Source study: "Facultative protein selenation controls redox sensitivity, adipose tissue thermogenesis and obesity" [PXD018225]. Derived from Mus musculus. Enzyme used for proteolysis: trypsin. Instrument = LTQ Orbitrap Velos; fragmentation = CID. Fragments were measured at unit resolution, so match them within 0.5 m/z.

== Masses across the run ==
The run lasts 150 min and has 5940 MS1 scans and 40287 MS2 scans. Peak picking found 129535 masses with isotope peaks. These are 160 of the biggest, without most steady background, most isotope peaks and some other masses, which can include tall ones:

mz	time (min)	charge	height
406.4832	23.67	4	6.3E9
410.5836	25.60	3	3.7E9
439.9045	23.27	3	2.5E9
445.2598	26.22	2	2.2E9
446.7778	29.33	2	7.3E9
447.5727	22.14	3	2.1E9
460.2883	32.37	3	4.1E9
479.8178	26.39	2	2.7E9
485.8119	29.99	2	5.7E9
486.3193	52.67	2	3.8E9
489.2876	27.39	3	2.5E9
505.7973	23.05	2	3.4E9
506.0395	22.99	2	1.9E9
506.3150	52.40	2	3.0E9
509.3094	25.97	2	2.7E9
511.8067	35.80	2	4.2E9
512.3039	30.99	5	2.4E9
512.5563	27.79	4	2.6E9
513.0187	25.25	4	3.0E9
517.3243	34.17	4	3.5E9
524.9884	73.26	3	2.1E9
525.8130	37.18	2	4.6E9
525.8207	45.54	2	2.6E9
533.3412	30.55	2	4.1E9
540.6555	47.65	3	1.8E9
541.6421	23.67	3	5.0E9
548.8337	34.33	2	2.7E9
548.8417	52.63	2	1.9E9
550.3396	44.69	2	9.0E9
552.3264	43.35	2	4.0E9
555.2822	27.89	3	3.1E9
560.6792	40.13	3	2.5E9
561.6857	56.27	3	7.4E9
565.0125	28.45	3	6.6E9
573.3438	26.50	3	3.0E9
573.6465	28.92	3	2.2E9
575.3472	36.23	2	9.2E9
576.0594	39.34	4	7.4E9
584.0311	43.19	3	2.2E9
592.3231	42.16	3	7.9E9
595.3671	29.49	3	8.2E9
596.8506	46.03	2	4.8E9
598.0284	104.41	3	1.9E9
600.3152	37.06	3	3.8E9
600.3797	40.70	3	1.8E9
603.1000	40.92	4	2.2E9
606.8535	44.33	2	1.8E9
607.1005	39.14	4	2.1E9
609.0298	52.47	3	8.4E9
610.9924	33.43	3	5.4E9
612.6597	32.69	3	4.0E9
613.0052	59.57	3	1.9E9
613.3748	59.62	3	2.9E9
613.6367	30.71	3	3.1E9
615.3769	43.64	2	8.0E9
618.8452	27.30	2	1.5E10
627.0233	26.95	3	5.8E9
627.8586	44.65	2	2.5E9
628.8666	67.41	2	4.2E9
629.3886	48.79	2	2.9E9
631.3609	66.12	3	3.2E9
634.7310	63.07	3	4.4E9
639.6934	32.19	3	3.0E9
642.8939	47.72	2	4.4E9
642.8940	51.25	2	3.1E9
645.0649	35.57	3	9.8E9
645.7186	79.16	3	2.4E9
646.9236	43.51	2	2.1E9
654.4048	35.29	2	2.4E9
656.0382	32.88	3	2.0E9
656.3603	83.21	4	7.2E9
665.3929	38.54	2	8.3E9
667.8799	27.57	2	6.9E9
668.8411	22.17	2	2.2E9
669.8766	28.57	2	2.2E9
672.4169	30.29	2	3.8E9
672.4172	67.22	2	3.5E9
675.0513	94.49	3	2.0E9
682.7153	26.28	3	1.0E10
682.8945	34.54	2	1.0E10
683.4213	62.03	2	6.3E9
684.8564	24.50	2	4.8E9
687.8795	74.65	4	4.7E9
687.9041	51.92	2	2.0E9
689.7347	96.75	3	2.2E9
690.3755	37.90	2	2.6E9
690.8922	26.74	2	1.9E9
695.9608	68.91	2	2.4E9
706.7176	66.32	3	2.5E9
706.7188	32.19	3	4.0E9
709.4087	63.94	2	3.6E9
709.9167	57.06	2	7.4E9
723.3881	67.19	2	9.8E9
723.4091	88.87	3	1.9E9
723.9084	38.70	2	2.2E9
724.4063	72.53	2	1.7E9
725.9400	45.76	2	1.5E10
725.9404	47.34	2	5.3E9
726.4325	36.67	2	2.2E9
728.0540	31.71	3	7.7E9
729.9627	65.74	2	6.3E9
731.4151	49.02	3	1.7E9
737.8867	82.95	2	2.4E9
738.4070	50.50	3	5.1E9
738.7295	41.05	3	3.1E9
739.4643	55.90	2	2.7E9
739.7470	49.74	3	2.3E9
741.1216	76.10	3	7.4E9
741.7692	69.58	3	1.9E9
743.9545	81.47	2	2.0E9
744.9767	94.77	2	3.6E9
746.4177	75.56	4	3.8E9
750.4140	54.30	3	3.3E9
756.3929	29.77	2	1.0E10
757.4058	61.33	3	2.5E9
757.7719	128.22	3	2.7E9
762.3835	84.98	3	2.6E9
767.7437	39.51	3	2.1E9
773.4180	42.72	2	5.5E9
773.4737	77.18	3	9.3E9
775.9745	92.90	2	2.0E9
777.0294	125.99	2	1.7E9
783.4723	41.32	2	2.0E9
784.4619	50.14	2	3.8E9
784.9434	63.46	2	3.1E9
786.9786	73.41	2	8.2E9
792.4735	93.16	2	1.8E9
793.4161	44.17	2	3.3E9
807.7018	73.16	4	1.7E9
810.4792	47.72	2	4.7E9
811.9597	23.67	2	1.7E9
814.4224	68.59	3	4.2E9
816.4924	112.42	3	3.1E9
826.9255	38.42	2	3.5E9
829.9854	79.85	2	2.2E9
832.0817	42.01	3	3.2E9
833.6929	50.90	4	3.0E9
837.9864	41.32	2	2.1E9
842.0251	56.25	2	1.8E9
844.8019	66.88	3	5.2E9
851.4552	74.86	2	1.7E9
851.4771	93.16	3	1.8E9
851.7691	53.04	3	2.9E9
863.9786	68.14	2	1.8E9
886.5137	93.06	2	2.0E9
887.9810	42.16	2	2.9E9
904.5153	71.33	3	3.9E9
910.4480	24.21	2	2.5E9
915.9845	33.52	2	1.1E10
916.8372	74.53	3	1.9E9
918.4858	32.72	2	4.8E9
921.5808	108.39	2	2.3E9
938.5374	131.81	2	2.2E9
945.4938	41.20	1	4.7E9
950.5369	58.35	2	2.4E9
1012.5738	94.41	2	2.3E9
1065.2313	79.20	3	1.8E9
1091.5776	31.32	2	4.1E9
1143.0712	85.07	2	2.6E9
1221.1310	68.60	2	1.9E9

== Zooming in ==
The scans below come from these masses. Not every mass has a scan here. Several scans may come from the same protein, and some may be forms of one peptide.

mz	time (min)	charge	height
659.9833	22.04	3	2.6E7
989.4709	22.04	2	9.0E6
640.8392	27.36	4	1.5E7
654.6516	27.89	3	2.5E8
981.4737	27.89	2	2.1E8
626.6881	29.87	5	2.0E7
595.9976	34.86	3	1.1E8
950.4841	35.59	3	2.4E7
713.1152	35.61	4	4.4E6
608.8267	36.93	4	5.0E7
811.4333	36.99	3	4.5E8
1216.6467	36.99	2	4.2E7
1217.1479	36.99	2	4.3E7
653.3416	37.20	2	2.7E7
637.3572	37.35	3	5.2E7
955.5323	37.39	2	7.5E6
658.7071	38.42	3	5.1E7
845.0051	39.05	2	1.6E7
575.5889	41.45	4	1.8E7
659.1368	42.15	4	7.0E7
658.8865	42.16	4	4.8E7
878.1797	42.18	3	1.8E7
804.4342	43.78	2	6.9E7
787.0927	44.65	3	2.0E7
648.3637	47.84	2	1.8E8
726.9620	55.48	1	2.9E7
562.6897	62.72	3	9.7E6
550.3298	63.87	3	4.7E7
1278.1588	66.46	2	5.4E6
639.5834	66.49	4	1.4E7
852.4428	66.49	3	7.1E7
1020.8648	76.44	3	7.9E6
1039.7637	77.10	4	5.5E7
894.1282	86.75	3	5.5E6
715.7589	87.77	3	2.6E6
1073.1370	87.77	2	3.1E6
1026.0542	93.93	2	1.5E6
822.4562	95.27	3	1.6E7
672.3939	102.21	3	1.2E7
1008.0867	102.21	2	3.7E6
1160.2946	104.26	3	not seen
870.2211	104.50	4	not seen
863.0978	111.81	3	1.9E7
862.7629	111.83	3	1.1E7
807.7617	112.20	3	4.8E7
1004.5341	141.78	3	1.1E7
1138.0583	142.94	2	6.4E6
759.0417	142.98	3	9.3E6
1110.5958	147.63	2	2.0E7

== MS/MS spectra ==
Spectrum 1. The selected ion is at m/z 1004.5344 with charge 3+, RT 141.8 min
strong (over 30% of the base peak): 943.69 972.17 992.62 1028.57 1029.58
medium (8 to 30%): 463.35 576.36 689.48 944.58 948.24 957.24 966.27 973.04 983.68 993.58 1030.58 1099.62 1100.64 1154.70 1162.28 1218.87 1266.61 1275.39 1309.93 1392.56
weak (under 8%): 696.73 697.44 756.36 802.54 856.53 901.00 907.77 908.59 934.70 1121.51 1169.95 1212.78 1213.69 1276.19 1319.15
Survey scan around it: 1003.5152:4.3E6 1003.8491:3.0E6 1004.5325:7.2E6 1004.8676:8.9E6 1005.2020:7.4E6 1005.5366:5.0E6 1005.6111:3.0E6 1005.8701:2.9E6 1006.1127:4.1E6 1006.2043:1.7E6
Identified fragments:
463.35	y2
576.36	y3
689.48	y4
802.54	y5
1028.57	y7
1099.62	y8
1212.78	y9
957.24	b13^2
992.62	b14^2
1162.28	b17^2
1218.87	b18^2
1275.39	b19^2
1319.15	b20^2
1392.56	b9-H2O
907.77	b13-H3PO4^2
943.69	b14-H3PO4^2
983.68	b14-H2O^2
1169.95	b18-H3PO4^2
1309.93	b20-H2O^2
1266.61	b19-NH3^2 or b19-H2O^2
972.17	precursor-H3PO4^3
1029.58	y7 M+1
1100.64	y8 M+1
Peptide call: (tmt)-GRTWTLC(nem)GT(ph)PEYLAPEIILSK(tmt)
Confidence: 0.80

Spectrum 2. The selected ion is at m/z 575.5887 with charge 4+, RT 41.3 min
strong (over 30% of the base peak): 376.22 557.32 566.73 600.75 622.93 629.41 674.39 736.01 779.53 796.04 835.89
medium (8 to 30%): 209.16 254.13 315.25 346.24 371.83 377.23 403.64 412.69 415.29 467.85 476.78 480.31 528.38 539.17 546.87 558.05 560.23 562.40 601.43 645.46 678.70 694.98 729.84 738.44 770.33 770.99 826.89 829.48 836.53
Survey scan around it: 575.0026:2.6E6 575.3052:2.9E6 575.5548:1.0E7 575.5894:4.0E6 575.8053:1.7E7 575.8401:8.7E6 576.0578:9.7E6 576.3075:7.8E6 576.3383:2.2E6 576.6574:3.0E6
Identified fragments:
629.41	y3
829.48	y5
415.29	y5^2
557.32	y8^2
600.75	y9^2
736.01	b12^2
779.53	b13^2
254.13	y2-H2O
601.43	a3
315.25	y3^2 or b3^2
371.83	y8^3 or y4^2
770.33	b5-NH3 or b13-H2O^2
835.89	b14^2 or y14^2
Peptide call: (tmt)-NC(nem)GSALISSLAVSLK(tmt)PR
Confidence: 0.90

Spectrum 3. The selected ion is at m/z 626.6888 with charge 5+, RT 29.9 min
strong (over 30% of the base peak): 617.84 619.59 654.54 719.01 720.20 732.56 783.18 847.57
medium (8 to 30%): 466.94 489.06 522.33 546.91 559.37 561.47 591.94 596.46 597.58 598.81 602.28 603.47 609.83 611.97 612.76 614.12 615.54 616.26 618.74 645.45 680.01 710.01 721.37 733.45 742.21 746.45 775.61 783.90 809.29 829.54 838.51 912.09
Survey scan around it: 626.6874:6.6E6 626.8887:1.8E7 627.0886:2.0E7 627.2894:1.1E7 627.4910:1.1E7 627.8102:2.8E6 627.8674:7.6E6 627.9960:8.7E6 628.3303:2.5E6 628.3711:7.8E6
Identified fragments:
546.91	y7^2
732.56	y10^2
847.57	y12^2
912.09	y13^2
561.47	b9^2
654.54	b11^2
719.01	b12^2
783.18	b13^2 or y11^2
Peptide call: (tmt)-AAPVHTGEEDAEETPHHWWTDTC(nem)R
Confidence: 0.99

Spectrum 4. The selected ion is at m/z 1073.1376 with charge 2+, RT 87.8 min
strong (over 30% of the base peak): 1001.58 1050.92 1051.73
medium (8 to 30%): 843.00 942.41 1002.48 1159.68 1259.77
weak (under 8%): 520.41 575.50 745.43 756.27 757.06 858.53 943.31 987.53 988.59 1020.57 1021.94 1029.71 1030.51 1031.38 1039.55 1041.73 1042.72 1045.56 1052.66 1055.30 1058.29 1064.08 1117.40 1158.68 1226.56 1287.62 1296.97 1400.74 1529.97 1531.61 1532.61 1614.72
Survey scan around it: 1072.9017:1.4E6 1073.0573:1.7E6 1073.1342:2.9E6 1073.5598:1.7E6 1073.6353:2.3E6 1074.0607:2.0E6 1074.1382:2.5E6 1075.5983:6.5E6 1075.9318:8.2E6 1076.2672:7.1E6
Identified fragments:
575.50	y3
1045.56	y7
1158.68	y8
1287.62	y9
1400.74	y10
745.43	b5
858.53	b6
987.53	b7
1064.08	precursor-H2O^2
988.59	b7 M+1
Peptide call: (tmt)-DSVTILELQTQLAQK(tmt)
Confidence: 0.90

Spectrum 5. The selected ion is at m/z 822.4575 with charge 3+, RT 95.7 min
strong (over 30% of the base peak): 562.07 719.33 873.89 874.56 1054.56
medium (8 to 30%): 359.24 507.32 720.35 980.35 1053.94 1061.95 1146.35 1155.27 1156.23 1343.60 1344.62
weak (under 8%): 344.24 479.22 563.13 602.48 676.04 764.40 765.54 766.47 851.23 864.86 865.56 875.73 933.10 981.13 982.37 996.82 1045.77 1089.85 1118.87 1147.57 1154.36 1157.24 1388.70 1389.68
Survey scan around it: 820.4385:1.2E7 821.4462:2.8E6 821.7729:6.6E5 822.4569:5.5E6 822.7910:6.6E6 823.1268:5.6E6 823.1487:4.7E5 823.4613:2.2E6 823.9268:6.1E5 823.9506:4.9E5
Identified fragments:
359.24	y3
562.07	y8^2
676.04	y10^2
873.89	y14^2
980.35	y16^2
1061.95	y17^2
344.24	b1
507.32	b2
719.33	b4
1343.60	b10
851.23	b11^2
996.82	b14^2
1054.56	b15^2
1089.85	b16^2
1146.35	b17^2
479.22	a2
720.35	b4 M+1
1344.62	b10 M+1
Peptide call: (tmt)-NYPDPVSIIDK(tmt)YGADALR
Confidence: 0.99

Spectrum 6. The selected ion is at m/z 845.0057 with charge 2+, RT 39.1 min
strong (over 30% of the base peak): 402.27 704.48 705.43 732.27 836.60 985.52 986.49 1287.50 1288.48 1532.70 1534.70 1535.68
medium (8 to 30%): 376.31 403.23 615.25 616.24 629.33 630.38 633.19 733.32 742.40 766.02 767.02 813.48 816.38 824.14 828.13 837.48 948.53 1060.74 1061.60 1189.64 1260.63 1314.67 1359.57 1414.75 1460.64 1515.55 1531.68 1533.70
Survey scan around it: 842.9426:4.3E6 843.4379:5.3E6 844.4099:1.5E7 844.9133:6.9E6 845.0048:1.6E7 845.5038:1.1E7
Identified fragments:
376.31	y1
704.48	y4
1060.74	y7
629.33	b4
742.40	b5
985.52	b7
402.27	a2
Peptide call: (tmt)-SLAQLQDSQLK(tmt)
Confidence: 0.99

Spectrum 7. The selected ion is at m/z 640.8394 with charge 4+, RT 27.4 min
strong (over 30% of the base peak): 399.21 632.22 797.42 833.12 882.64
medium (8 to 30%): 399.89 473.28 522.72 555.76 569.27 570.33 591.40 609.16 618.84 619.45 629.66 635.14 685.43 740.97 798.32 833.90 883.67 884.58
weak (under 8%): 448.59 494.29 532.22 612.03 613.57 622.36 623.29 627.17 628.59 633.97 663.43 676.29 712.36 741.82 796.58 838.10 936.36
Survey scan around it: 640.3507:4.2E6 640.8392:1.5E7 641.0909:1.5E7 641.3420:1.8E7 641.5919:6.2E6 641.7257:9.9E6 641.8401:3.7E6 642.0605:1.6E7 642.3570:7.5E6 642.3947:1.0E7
Identified fragments:
569.27	y5
797.42	y7
399.21	y7^2
712.36	b11^2
740.97	b12^2
833.12	b14^2
882.64	b15^2
494.29	y4-H2O
798.32	y7 M+1
Peptide call: (tmt)-QEAAQLDRPGQGIAVPMGEAHR
Confidence: 0.90

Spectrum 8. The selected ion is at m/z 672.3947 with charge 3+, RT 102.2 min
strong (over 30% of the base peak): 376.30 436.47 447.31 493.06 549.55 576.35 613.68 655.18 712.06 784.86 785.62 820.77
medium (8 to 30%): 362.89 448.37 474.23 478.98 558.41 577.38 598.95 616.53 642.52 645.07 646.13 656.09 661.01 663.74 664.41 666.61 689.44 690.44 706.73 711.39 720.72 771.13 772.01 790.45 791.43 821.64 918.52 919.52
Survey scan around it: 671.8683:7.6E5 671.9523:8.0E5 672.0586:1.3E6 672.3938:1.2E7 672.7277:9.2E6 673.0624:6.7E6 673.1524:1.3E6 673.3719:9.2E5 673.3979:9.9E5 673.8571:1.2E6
Identified fragments:
376.30	y1
447.31	y2
576.35	y3
689.44	y4
790.45	y5
918.52	y6
474.23	b2
362.89	b4^2
436.47	b5^2
493.06	b6^2
549.55	b7^2
613.68	b8^2
663.74	b9^2
720.72	b10^2
784.86	b11^2
820.77	b12^2
711.39	b10-H2O^2
666.61	precursor-H2O^3
448.37	y2 M+1
577.38	y3 M+1
690.44	y4 M+1
791.43	y5 M+1
919.52	y6 M+1
Peptide call: (tmt)-EDIHFILQTLEAK(tmt)
Confidence: 0.99

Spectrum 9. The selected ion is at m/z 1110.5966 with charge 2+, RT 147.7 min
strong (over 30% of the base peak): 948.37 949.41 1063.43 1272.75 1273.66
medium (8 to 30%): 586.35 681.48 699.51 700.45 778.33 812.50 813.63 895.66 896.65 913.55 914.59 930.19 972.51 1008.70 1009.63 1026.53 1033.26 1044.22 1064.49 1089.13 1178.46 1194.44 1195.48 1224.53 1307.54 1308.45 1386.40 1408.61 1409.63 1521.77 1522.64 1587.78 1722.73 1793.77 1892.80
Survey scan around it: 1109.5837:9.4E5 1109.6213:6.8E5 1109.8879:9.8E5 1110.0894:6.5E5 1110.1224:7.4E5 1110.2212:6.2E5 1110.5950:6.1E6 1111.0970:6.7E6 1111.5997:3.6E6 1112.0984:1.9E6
Identified fragments:
778.33	y8
948.37	y10
1063.43	y11
1194.44	y12
1307.54	y13
1408.61	y14
1521.77	y15
586.35	b4
699.51	b5
812.50	b6
913.55	b7
1026.53	b8
1272.75	b10
681.48	b5-H2O
895.66	b7-H2O
1008.70	b8-H2O
1064.49	y11 M+1
1308.45	y13 M+1
Peptide call: (tmt)-VVASLLTLMDGIGSEGSEGR
Confidence: 0.90

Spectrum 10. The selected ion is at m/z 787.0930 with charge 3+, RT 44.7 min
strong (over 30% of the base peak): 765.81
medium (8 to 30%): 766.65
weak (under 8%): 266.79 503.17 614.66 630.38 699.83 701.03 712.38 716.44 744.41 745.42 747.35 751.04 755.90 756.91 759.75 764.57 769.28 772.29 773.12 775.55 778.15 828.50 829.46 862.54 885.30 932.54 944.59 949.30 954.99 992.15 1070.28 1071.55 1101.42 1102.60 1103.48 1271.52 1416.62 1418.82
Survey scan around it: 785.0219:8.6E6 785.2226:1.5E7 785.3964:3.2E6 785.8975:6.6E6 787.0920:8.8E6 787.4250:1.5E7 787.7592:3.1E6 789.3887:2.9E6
Identified fragments:
932.54	y6
764.57	b6
614.66	b10^2
Peptide call: (tmt)-TTGM(ox)GAIYGMAQATIDRK(tmt)
Confidence: 0.90

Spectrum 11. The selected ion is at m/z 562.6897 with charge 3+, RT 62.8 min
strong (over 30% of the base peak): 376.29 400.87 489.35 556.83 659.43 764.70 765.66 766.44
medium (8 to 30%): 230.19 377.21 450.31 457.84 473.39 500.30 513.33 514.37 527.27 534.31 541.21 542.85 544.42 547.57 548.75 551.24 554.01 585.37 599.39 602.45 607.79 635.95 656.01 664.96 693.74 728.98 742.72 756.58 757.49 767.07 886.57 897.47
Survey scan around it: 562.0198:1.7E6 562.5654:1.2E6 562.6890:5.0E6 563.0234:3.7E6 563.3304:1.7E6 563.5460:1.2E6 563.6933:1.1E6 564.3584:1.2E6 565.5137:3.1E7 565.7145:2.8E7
Identified fragments:
376.29	y1
489.35	y2
602.45	y3
659.43	y4
886.57	y6
635.95	y9^2
400.87	b4^2
457.84	b5^2
514.37	b6^2
542.85	b7^2
599.39	b8^2
656.01	b9^2
585.37	y3-NH3
556.83	precursor-H2O^3
377.21	y1 M+1
Peptide call: (tmt)-WLRDNLGIIK(tmt)
Confidence: 0.99

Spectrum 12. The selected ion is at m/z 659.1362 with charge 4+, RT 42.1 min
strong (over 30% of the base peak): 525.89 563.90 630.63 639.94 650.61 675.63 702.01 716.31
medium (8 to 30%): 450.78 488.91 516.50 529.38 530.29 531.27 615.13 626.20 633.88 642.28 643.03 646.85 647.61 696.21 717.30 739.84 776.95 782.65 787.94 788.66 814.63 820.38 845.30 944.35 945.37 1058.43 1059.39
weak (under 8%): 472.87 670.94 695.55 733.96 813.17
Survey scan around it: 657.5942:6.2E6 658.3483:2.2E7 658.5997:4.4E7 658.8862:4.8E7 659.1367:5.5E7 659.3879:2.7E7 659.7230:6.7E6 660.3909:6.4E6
Identified fragments:
531.27	y4
716.31	y6
944.35	y7
472.87	y7^2
1058.43	y8
670.94	y11^2
646.85	b7^2
675.63	b8^2
787.94	b10^2
525.89	b10^3
845.30	b11^2
563.90	b11^3
639.94	b12^3
782.65	b16^3
820.38	b17^3
642.28	y10^2 or y5-NH3
717.30	y6 M+1
1059.39	y8 M+1
Peptide call: (tmt)-K(tmt)RPIILIGPQNC(nem)GQNELR selected as M+1
Confidence: 0.98

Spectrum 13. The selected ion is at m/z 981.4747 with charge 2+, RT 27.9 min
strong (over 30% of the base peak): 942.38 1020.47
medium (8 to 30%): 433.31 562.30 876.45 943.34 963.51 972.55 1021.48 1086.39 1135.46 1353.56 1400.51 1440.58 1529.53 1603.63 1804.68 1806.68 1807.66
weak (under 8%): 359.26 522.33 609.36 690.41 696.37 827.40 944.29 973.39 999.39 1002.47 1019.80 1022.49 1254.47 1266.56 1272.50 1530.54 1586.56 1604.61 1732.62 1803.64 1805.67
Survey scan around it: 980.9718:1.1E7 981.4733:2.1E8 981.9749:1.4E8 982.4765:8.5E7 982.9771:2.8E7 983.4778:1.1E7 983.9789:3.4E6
Identified fragments:
433.31	y2
562.30	y3
690.41	y4
876.45	y5
963.51	y6
1020.47	y7
1135.46	y8
1266.56	y9
1353.56	y10
1440.58	y11
1603.63	y12
522.33	b2
609.36	b3
696.37	b4
827.40	b5
942.38	b6
999.39	b7
1086.39	b8
1272.50	b9
1400.51	b10
1529.53	b11
1586.56	b12
1002.47	y7-H2O
1254.47	b9-H2O
972.55	precursor-H2O^2
943.34	b6 M+1
1021.48	y7 M+1
1530.54	b11 M+1
1604.61	y12 M+1
Peptide call: (tmt)-EYSSMDGSWQEGK(tmt)
Confidence: 0.99

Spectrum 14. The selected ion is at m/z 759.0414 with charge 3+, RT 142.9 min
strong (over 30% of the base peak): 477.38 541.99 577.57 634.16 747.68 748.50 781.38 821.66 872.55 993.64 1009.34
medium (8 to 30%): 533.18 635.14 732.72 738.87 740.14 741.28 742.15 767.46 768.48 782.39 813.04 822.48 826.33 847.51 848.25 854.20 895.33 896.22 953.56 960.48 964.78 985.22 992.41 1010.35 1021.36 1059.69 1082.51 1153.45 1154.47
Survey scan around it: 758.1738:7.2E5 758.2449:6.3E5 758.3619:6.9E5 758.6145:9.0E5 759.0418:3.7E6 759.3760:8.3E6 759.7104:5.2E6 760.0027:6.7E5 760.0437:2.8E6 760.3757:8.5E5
Identified fragments:
533.18	y4
634.16	y5
781.38	y6
895.33	y7
1009.34	y8
767.46	b4
953.56	b5
477.38	b5^2
1082.51	b6
1153.45	b7
747.68	b10^2
821.66	b11^2
993.64	b14^2
738.87	b10-H2O^2
635.14	y5 M+1
768.48	b4 M+1
782.39	y6 M+1
1010.35	y8 M+1
1154.47	b7 M+1
Peptide call: (tmt)-VQYFWEALNNFTNEDR
Confidence: 0.99

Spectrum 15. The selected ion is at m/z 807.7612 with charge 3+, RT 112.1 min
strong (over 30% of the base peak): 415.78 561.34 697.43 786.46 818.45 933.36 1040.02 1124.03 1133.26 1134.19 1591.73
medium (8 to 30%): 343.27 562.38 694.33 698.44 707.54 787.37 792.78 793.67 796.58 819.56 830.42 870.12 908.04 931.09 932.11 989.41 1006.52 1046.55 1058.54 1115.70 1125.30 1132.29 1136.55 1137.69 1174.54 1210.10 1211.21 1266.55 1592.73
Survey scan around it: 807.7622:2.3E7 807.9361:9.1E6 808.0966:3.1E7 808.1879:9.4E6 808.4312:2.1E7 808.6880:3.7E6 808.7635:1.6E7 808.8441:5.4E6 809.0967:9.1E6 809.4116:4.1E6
Identified fragments:
561.34	y5
830.42	y7
415.78	y7^2
818.45	y14^2
989.41	y17^2
1040.02	y18^2
343.27	b1
786.46	b5
1046.55	b7
1174.54	b8
1591.73	b12
796.58	b12^2
931.09	b14^2
1058.54	b17^2
1124.03	b18^2
933.36	y16^2 or b6
562.38	y5 M+1
787.37	b5 M+1
1592.73	b12 M+1
Peptide call: (tmt)-ITLNDFLQGMNDIRPSAMR
Confidence: 0.99

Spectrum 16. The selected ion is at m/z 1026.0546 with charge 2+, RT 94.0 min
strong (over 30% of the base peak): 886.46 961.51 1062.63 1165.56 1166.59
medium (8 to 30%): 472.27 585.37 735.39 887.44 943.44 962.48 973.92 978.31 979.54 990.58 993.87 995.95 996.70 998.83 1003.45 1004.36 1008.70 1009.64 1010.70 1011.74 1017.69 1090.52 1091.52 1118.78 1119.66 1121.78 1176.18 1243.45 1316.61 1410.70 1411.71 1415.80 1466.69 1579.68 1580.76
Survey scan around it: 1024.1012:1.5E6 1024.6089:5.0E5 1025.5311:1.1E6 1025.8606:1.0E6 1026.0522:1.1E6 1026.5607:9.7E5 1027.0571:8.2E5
Identified fragments:
735.39	y7
961.51	y9
1165.56	y11
1466.69	y13
1579.68	y14
472.27	b2
585.37	b3
886.46	b5
943.44	b6
1090.52	b7
1316.61	b9
1415.80	b10
1062.63	a7
887.44	b5 M+1
962.48	y9 M+1
1166.59	y11 M+1
1580.76	y14 M+1
Peptide call: (tmt)-LEIWDGFPEVGPHIGR
Confidence: 0.90

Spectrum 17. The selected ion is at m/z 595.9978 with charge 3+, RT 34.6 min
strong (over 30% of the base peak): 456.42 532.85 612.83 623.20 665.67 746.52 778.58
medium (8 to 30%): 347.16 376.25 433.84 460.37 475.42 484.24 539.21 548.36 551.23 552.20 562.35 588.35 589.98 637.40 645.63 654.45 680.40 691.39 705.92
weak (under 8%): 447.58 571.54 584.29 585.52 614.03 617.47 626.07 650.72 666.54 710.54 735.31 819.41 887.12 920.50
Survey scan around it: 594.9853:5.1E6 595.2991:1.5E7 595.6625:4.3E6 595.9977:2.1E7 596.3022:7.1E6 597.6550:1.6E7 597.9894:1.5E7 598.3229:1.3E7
Identified fragments:
376.25	y1
562.35	y2
691.39	y3
819.41	y4
920.50	y5
551.23	b3
680.40	b4
433.84	b5^2
484.24	b6^2
548.36	b7^2
612.83	b8^2
705.92	b9^2
475.42	b6-H2O^2
589.98	precursor-H2O^3
Peptide call: (tmt)-IAHEWTQEWK(tmt)
Confidence: 0.99

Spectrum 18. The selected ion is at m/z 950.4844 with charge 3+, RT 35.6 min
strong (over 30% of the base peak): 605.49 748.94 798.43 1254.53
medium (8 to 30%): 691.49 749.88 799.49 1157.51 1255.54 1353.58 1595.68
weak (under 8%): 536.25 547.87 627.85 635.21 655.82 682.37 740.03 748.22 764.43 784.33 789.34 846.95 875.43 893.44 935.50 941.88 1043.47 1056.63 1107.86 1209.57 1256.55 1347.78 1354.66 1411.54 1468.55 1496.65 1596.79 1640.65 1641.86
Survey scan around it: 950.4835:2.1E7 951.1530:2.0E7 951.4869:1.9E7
Identified fragments:
536.25	y4
635.21	y5
764.43	y6
893.44	y7
1157.51	y9
1254.53	y10
627.85	y10^2
1353.58	y11
1468.55	y12
1640.65	y14
547.87	b5^2
1209.57	b6
605.49	b6^2
655.82	b7^2
691.49	b8^2
1496.65	b9
748.94	b9^2
1595.68	b10
798.43	b10^2
846.95	b11^2
1043.47	b14^2
1107.86	b15^2
875.43	y7-H2O
789.34	b10-H2O^2
1255.54	y10 M+1
1354.66	y11 M+1
1596.79	b10 M+1
Peptide call: (tmt)-K(tmt)SEQYDTADVPTYEEVTPYR
Confidence: 0.99

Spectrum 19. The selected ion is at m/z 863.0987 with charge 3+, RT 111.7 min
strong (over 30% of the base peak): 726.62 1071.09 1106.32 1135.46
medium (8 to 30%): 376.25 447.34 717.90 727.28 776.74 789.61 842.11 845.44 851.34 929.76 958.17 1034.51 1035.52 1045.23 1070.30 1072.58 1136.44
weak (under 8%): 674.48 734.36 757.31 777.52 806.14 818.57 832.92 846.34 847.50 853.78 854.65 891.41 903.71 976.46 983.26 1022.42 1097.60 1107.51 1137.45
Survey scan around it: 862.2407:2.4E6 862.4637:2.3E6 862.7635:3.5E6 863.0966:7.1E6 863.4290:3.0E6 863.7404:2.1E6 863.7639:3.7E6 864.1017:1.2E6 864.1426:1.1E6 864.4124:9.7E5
Identified fragments:
376.25	y1
447.34	y2
674.48	y4
789.61	y5
726.62	y11^2
776.74	y12^2
1034.51	b6
1135.46	b7
1106.32	b17^2
1035.52	b6 M+1
1136.44	b7 M+1
Peptide call: (tmt)-FDSNC(nem)ITPGTEFMDNLAK(tmt) selected as M+1
Confidence: 0.90

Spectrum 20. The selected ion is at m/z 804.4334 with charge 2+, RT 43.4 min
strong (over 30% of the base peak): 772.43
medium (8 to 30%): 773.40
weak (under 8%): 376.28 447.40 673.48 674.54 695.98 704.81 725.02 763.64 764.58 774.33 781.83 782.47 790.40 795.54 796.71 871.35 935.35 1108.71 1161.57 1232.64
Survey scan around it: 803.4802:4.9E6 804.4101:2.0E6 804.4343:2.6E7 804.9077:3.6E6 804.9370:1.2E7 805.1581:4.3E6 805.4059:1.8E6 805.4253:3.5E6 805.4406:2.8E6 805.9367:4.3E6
Identified fragments:
376.28	y1
447.40	y2
673.48	y4
935.35	b5
1161.57	b7
1232.64	b8
795.54	precursor-H2O^2
674.54	y4 M+1
Peptide call: (tmt)-NC(nem)M(ox)TDLLAK(tmt)
Confidence: 0.90

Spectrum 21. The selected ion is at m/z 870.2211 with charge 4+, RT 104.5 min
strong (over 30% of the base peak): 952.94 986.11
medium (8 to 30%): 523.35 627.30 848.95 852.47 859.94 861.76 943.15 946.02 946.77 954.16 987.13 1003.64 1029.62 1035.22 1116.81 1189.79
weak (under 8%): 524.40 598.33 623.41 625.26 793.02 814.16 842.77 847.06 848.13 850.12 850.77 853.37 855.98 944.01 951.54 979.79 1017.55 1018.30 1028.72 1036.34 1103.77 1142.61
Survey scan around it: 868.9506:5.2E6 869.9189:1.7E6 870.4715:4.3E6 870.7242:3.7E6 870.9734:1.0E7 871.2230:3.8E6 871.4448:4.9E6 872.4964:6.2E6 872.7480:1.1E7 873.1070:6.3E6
Identified fragments:
523.35	y2
1029.62	y6
1103.77	y14^2
946.02	b13^2
1003.64	b14^2
1189.79	b17^2
1142.61	b9-NH3
524.40	y2 M+1
Peptide call: (tmt)-DLTQNTAVSINFK(tmt)DPQFAEDYVFK(tmt)
Confidence: 0.90

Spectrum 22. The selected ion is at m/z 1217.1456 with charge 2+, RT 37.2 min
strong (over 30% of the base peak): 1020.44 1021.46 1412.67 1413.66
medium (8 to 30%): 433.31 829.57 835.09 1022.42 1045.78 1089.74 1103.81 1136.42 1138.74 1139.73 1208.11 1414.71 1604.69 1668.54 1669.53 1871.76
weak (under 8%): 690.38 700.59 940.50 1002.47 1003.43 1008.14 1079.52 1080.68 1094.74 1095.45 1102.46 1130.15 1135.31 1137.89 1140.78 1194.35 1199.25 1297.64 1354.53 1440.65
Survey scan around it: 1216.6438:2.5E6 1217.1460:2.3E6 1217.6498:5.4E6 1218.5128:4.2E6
Identified fragments:
433.31	y2
690.38	y4
1020.44	y7
1135.31	y8
1440.65	y11
1045.78	y14^2
700.59	b2
829.57	b3
1079.52	b5
1297.64	b7
1412.67	b8
1002.47	y7-H2O
1003.43	y7-NH3
1138.74	a6
Peptide call: (tmt)-LK(tmt)EYSSMDGSWQEGK(tmt) selected as M+1
Confidence: 0.98

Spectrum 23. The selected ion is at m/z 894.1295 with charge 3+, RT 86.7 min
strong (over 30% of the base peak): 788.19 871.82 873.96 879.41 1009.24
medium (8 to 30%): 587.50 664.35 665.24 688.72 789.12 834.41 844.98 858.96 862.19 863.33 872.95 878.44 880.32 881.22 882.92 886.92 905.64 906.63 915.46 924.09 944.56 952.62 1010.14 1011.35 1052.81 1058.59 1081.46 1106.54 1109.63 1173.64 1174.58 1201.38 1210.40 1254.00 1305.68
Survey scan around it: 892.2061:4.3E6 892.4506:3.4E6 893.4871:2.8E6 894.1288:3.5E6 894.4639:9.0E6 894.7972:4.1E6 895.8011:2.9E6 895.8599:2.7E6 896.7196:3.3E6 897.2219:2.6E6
Identified fragments:
664.35	y6
834.41	y8
1106.54	y11
1305.68	y13
1173.64	b8
788.19	b12^2
844.98	b13^2
924.09	b15^2
952.62	b16^2
1009.24	b17^2
1052.81	b18^2
1210.40	b21^2
879.41	b14-H2O^2
665.24	y6 M+1
Peptide call: (tmt)-QFNAQILEMAQANSAGISDTVSR
Confidence: 0.90

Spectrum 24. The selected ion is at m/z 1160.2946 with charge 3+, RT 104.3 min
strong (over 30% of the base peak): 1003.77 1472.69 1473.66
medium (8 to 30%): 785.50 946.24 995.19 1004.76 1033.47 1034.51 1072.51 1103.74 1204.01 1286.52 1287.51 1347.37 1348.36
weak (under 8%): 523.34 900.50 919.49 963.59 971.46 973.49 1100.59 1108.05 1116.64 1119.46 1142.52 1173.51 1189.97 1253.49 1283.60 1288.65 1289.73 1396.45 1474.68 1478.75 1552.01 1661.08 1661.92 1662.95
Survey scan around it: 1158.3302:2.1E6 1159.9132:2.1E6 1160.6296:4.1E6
Identified fragments:
523.34	y2
785.50	y4
900.50	y5
1100.59	y7
1472.69	y10
1103.74	y14^2
1204.01	y16^2
1396.45	y20^2
973.49	b7
1072.51	b8
946.24	b13^2
1003.77	b14^2
1289.73	b19^2
1347.37	b20^2
1478.75	b22^2
1552.01	b23^2
1142.52	b9-NH3
1473.66	y10 M+1
Peptide call: (tmt)-DLTQNTAVSINFK(tmt)DPQFAEDYVFK(tmt) selected as M+1
Confidence: 0.90

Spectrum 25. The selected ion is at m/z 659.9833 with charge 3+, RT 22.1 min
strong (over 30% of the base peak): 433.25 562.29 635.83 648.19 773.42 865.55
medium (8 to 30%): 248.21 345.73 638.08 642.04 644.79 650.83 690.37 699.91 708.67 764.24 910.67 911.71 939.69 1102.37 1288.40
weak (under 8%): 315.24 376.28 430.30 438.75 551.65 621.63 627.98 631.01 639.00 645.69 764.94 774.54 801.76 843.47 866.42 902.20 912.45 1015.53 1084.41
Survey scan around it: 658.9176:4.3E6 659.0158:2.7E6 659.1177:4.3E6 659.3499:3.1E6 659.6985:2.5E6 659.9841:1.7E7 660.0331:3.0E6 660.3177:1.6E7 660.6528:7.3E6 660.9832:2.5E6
Compared with scan 13, the neutral mass is about 15.99 Da heavier. The peaks in common include scan 13's y2, y3 and y4. Moved by the same mass: that scan's b5 to 843.47, b7 to 1015.53, b8 to 1102.37, b9 to 1288.40.
Identified fragments:
376.28	y1
433.25	y2
562.29	y3
690.37	y4
345.73	y4^2
438.75	y5^2
642.04	y9^2
843.47	b5
1015.53	b7
1102.37	b8
551.65	b8^2
1288.40	b9
644.79	b9^2
708.67	b10^2
773.42	b11^2
1084.41	b8-H2O
635.83	b9-H2O^2
699.91	b10-H2O^2
764.24	b11-H2O^2
Peptide call: (tmt)-EYSSM(ox)DGSWQEGK(tmt)
Confidence: 0.99

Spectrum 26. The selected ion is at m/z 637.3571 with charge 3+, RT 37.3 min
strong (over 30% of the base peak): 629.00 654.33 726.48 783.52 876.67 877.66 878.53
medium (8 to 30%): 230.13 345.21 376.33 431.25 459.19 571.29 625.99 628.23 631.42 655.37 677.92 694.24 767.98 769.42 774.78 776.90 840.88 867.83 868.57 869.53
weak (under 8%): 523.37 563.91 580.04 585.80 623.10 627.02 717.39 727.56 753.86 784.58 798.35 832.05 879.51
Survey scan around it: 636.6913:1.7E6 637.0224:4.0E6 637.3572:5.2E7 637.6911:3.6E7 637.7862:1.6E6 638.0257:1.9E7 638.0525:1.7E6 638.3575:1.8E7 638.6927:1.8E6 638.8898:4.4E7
Identified fragments:
376.33	y1
523.37	y2
654.33	y3
769.42	y4
563.91	y5^2
677.92	y7^2
726.48	y8^2
783.52	y9^2
345.21	b1
459.19	b2
230.13	b2^2
571.29	b6^2
629.00	b7^2
694.24	b8^2
767.98	b9^2
717.39	y8-H2O^2
431.25	a2
631.42	precursor-H2O^3
655.37	y3 M+1
Peptide call: (tmt)-DNPPMK(tmt)DMFK(tmt)
Confidence: 0.99

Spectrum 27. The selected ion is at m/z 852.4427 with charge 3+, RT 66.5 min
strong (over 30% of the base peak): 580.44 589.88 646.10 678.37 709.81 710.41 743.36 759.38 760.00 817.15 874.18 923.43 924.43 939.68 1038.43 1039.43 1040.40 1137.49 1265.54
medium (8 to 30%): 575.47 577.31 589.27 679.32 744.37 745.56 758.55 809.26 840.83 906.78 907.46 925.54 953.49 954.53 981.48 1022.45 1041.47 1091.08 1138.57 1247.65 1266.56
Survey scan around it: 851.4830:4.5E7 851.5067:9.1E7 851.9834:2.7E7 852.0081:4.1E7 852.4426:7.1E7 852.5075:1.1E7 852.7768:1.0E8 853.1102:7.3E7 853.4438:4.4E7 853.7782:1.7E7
Identified fragments:
577.31	y3
678.37	y4
809.26	y5
923.43	y7
1038.43	y8
1137.49	y9
1265.54	y10
758.55	y12^2
907.46	y15^2
743.36	b4
953.49	b6
1040.40	b7
589.27	b8^2
646.10	b9^2
709.81	b10^2
759.38	b11^2
817.15	b12^2
874.18	b14^2
939.68	b15^2
1022.45	b7-H2O
679.32	y4 M+1
744.37	b4 M+1
924.43	y7 M+1
1039.43	y8 M+1
1041.47	b7 M+1
1138.57	y9 M+1
1266.56	y10 M+1
Peptide call: (tmt)-DC(nem)GIPLSHLQVDGGMTSNK(tmt)
Confidence: 0.99

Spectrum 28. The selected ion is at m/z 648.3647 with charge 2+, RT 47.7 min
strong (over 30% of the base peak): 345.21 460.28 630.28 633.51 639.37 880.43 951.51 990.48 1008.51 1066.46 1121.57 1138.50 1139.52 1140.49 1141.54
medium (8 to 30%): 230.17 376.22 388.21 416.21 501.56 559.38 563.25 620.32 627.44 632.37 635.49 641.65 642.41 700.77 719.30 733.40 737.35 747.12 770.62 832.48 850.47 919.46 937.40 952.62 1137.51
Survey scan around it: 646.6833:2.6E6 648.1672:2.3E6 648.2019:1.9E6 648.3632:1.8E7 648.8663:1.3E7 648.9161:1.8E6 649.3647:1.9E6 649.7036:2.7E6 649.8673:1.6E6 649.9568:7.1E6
Identified fragments:
559.38	y5
733.40	y7
880.43	y8
951.51	y9
345.21	b1
416.21	b2
563.25	b3
737.35	b5
850.47	b6
937.40	b7
1008.51	b8
1121.57	b9
632.37	b4-H2O
719.30	b5-H2O
832.48	b6-H2O
919.46	b7-H2O
990.48	b8-H2O
388.21	a2
639.37	precursor-H2O^2
952.62	y9 M+1
Peptide call: (tmt)-DAFSSLSALR
Confidence: 0.99

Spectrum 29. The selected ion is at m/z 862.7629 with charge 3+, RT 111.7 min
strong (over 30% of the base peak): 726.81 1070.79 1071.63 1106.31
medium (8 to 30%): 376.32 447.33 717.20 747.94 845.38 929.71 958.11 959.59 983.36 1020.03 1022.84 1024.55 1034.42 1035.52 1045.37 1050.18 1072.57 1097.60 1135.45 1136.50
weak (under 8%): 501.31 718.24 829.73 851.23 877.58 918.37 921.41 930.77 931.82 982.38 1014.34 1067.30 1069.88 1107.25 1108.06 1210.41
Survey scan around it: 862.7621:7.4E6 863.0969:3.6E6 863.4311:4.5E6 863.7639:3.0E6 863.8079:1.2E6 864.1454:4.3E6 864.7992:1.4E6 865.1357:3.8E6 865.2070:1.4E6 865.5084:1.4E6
Identified fragments:
376.32	y1
447.33	y2
726.81	y11^2
921.41	b5
1034.42	b6
1135.45	b7
1070.79	b16^2
1106.31	b17^2
Peptide call: (tmt)-FDSNC(nem)ITPGTEFMDNLAK(tmt)
Confidence: 0.90

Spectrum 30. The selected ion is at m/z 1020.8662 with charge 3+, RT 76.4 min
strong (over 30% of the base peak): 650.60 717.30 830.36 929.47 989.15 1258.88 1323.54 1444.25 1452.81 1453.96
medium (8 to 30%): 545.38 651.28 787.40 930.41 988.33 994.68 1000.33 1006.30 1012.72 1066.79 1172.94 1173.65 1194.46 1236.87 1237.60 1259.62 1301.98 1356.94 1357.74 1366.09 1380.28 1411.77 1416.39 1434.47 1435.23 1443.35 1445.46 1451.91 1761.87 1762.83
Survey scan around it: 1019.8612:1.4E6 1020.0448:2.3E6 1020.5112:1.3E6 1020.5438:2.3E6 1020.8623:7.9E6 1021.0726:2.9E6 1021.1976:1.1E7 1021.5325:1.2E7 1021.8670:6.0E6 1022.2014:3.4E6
Identified fragments:
545.38	y4
787.40	y6
650.60	y10^2
1066.79	y18^2
1172.94	y20^2
1237.60	y21^2
1301.98	y22^2
1366.09	y23^2
717.30	b4
830.36	b5
929.47	b6
1761.87	b14
1194.46	b19^2
1258.88	b20^2
1323.54	b21^2
930.41	b6 M+1
1762.83	b14 M+1
Peptide call: (tmt)-TQEELVTSNQLSSDLNERLEELQR
Confidence: 0.99

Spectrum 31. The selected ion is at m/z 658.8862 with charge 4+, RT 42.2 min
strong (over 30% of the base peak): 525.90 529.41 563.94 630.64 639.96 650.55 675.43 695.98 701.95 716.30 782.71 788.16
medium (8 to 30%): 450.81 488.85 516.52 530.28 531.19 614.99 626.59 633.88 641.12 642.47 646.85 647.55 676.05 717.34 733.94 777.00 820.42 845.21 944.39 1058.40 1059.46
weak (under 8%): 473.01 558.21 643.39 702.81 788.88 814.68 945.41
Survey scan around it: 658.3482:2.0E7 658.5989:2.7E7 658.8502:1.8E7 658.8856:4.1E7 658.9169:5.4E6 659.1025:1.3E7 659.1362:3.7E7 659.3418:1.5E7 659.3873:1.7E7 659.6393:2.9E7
Identified fragments:
531.19	y4
716.30	y6
944.39	y7
473.01	y7^2
1058.40	y8
642.47	y10^2
646.85	b7^2
675.43	b8^2
788.16	b10^2
525.90	b10^3
845.21	b11^2
563.94	b11^3
639.96	b12^3
782.71	b16^3
820.42	b17^3
717.34	y6 M+1
1059.46	y8 M+1
Peptide call: (tmt)-K(tmt)RPIILIGPQNC(nem)GQNELR
Confidence: 0.90

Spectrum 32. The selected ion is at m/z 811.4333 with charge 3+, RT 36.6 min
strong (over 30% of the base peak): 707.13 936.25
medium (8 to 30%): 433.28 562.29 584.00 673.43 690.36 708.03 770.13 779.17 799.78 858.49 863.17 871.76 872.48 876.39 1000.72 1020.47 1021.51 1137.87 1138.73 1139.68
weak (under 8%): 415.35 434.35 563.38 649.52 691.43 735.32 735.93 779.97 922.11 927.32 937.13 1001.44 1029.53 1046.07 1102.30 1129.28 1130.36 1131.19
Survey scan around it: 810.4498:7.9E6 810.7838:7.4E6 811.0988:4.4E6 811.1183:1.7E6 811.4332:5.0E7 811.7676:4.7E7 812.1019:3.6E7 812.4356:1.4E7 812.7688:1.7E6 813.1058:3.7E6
Against scan 13, this peptide measures about 470.34 Da heavier. Shared peaks include scan 13's y2, y3, y4, y5 and y7.
Identified fragments:
433.28	y2
562.29	y3
690.36	y4
876.39	y5
1020.47	y7
584.00	b6^2
649.52	b7^2
707.13	b8^2
735.32	b9^2
779.17	b10^2
871.76	b11^2
936.25	b12^2
1000.72	b13^2
858.49	y5-H2O or y13-NH3^2
434.35	y2 M+1
563.38	y3 M+1
691.43	y4 M+1
1021.51	y7 M+1
Peptide call: (tmt)-LK(tmt)EYSSMDGSWQEGK(tmt)
Confidence: 0.99

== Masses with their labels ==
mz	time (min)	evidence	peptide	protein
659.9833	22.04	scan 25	(tmt)-EYSSM(ox)DGSWQEGK(tmt)	Sgpl1
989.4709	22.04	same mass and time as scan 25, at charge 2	(tmt)-EYSSM(ox)DGSWQEGK(tmt)	Sgpl1
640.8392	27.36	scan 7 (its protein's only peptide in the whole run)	(tmt)-QEAAQLDRPGQGIAVPMGEAHR	Slc38a10 (rests on one peptide)
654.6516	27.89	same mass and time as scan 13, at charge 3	(tmt)-EYSSMDGSWQEGK(tmt)	Sgpl1
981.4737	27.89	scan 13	(tmt)-EYSSMDGSWQEGK(tmt)	Sgpl1
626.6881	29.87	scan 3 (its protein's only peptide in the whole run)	(tmt)-AAPVHTGEEDAEETPHHWWTDTC(nem)R	Pop1 (rests on one peptide)
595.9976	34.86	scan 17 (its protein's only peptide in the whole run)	(tmt)-IAHEWTQEWK(tmt)	Ghr (rests on one peptide)
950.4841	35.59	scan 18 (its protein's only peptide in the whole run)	(tmt)-K(tmt)SEQYDTADVPTYEEVTPYR	Mpp7 (rests on one peptide)
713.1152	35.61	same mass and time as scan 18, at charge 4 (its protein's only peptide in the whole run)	(tmt)-K(tmt)SEQYDTADVPTYEEVTPYR	Mpp7 (rests on one peptide)
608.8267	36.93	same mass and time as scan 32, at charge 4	(tmt)-LK(tmt)EYSSMDGSWQEGK(tmt)	Sgpl1
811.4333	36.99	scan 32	(tmt)-LK(tmt)EYSSMDGSWQEGK(tmt)	Sgpl1
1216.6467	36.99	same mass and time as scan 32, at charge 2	(tmt)-LK(tmt)EYSSMDGSWQEGK(tmt)	Sgpl1
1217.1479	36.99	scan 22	(tmt)-LK(tmt)EYSSMDGSWQEGK(tmt) selected as M+1	Sgpl1
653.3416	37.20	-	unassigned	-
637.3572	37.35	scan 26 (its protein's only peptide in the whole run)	(tmt)-DNPPMK(tmt)DMFK(tmt)	Exoc8 (rests on one peptide)
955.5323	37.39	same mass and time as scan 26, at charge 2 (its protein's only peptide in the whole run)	(tmt)-DNPPMK(tmt)DMFK(tmt)	Exoc8 (rests on one peptide)
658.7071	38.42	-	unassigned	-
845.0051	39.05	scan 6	(tmt)-SLAQLQDSQLK(tmt)	Golga4
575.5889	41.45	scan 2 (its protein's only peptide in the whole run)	(tmt)-NC(nem)GSALISSLAVSLK(tmt)PR	Cwf19l1 (rests on one peptide)
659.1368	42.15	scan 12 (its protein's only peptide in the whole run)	(tmt)-K(tmt)RPIILIGPQNC(nem)GQNELR selected as M+1	Pals1 (rests on one peptide)
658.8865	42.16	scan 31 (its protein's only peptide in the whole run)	(tmt)-K(tmt)RPIILIGPQNC(nem)GQNELR	Pals1 (rests on one peptide)
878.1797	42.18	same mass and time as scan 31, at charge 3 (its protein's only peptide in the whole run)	(tmt)-K(tmt)RPIILIGPQNC(nem)GQNELR	Pals1 (rests on one peptide)
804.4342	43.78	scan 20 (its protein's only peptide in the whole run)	(tmt)-NC(nem)M(ox)TDLLAK(tmt)	Reep5 (rests on one peptide)
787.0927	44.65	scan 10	(tmt)-TTGM(ox)GAIYGMAQATIDRK(tmt)	Sgpl1
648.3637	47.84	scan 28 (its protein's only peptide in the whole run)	(tmt)-DAFSSLSALR	Islr (rests on one peptide)
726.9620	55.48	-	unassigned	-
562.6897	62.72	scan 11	(tmt)-WLRDNLGIIK(tmt)	Gk
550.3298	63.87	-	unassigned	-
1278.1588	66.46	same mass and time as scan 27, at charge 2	(tmt)-DC(nem)GIPLSHLQVDGGMTSNK(tmt)	Gk
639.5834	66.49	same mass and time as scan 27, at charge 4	(tmt)-DC(nem)GIPLSHLQVDGGMTSNK(tmt)	Gk
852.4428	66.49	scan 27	(tmt)-DC(nem)GIPLSHLQVDGGMTSNK(tmt)	Gk
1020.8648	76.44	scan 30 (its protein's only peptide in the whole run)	(tmt)-TQEELVTSNQLSSDLNERLEELQR	Golga1 (rests on one peptide)
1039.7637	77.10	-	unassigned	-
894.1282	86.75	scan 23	(tmt)-QFNAQILEMAQANSAGISDTVSR	Golga4
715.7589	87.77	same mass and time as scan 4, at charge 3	(tmt)-DSVTILELQTQLAQK(tmt)	Golga4
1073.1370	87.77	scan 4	(tmt)-DSVTILELQTQLAQK(tmt)	Golga4
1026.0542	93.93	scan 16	(tmt)-LEIWDGFPEVGPHIGR	Nrp1
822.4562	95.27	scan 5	(tmt)-NYPDPVSIIDK(tmt)YGADALR	Iars1
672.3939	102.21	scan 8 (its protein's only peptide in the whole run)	(tmt)-EDIHFILQTLEAK(tmt)	Rpp38 (rests on one peptide)
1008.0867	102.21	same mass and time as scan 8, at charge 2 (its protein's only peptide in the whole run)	(tmt)-EDIHFILQTLEAK(tmt)	Rpp38 (rests on one peptide)
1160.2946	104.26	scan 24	(tmt)-DLTQNTAVSINFK(tmt)DPQFAEDYVFK(tmt) selected as M+1	Xrn2
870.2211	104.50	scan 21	(tmt)-DLTQNTAVSINFK(tmt)DPQFAEDYVFK(tmt)	Xrn2
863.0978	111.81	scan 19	(tmt)-FDSNC(nem)ITPGTEFMDNLAK(tmt) selected as M+1	Xrn2
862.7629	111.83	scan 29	(tmt)-FDSNC(nem)ITPGTEFMDNLAK(tmt)	Xrn2
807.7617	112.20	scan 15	(tmt)-ITLNDFLQGMNDIRPSAMR	Afg2a
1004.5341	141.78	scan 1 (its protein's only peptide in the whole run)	(tmt)-GRTWTLC(nem)GT(ph)PEYLAPEIILSK(tmt) (uncertain)	Prkaca (or a close relative), if the peptide is right (rests on one peptide)
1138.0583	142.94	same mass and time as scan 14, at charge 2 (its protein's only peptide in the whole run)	(tmt)-VQYFWEALNNFTNEDR	Hectd3 (rests on one peptide)
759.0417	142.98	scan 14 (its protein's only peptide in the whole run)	(tmt)-VQYFWEALNNFTNEDR	Hectd3 (rests on one peptide)
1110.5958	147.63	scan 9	(tmt)-VVASLLTLMDGIGSEGSEGR	Afg2a

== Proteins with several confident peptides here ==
- Scans 4, 6 and 23: 3 peptides of Golgin subfamily A member 4 (Golga4, Q91VW5). These scans cover residues 899-909, 1013-1035 and 2111-2125 of its 2238 residues.
- Scans 9 and 15: 2 peptides of ATPase family gene 2 protein homolog A (Afg2a, Q3UMC0). These scans cover residues 473-492 and 597-615 of its 893 residues.
- Scans 10, 13, 22, 25 and 32: 3 peptides of Sphingosine-1-phosphate lyase 1 (Sgpl1, Q8R0X7). These scans cover residues 130-144 and 519-536 of its 568 residues.
- Scans 11 and 27: 2 peptides of Glycerol kinase (Gk, Q64516). These scans cover residues 337-346 and 420-438 of its 559 residues.
- Scans 19, 21, 24 and 29: 2 peptides of 5'-3' exoribonuclease 2 (Xrn2, Q9DBR1). These scans cover residues 155-172 and 744-767 of its 951 residues.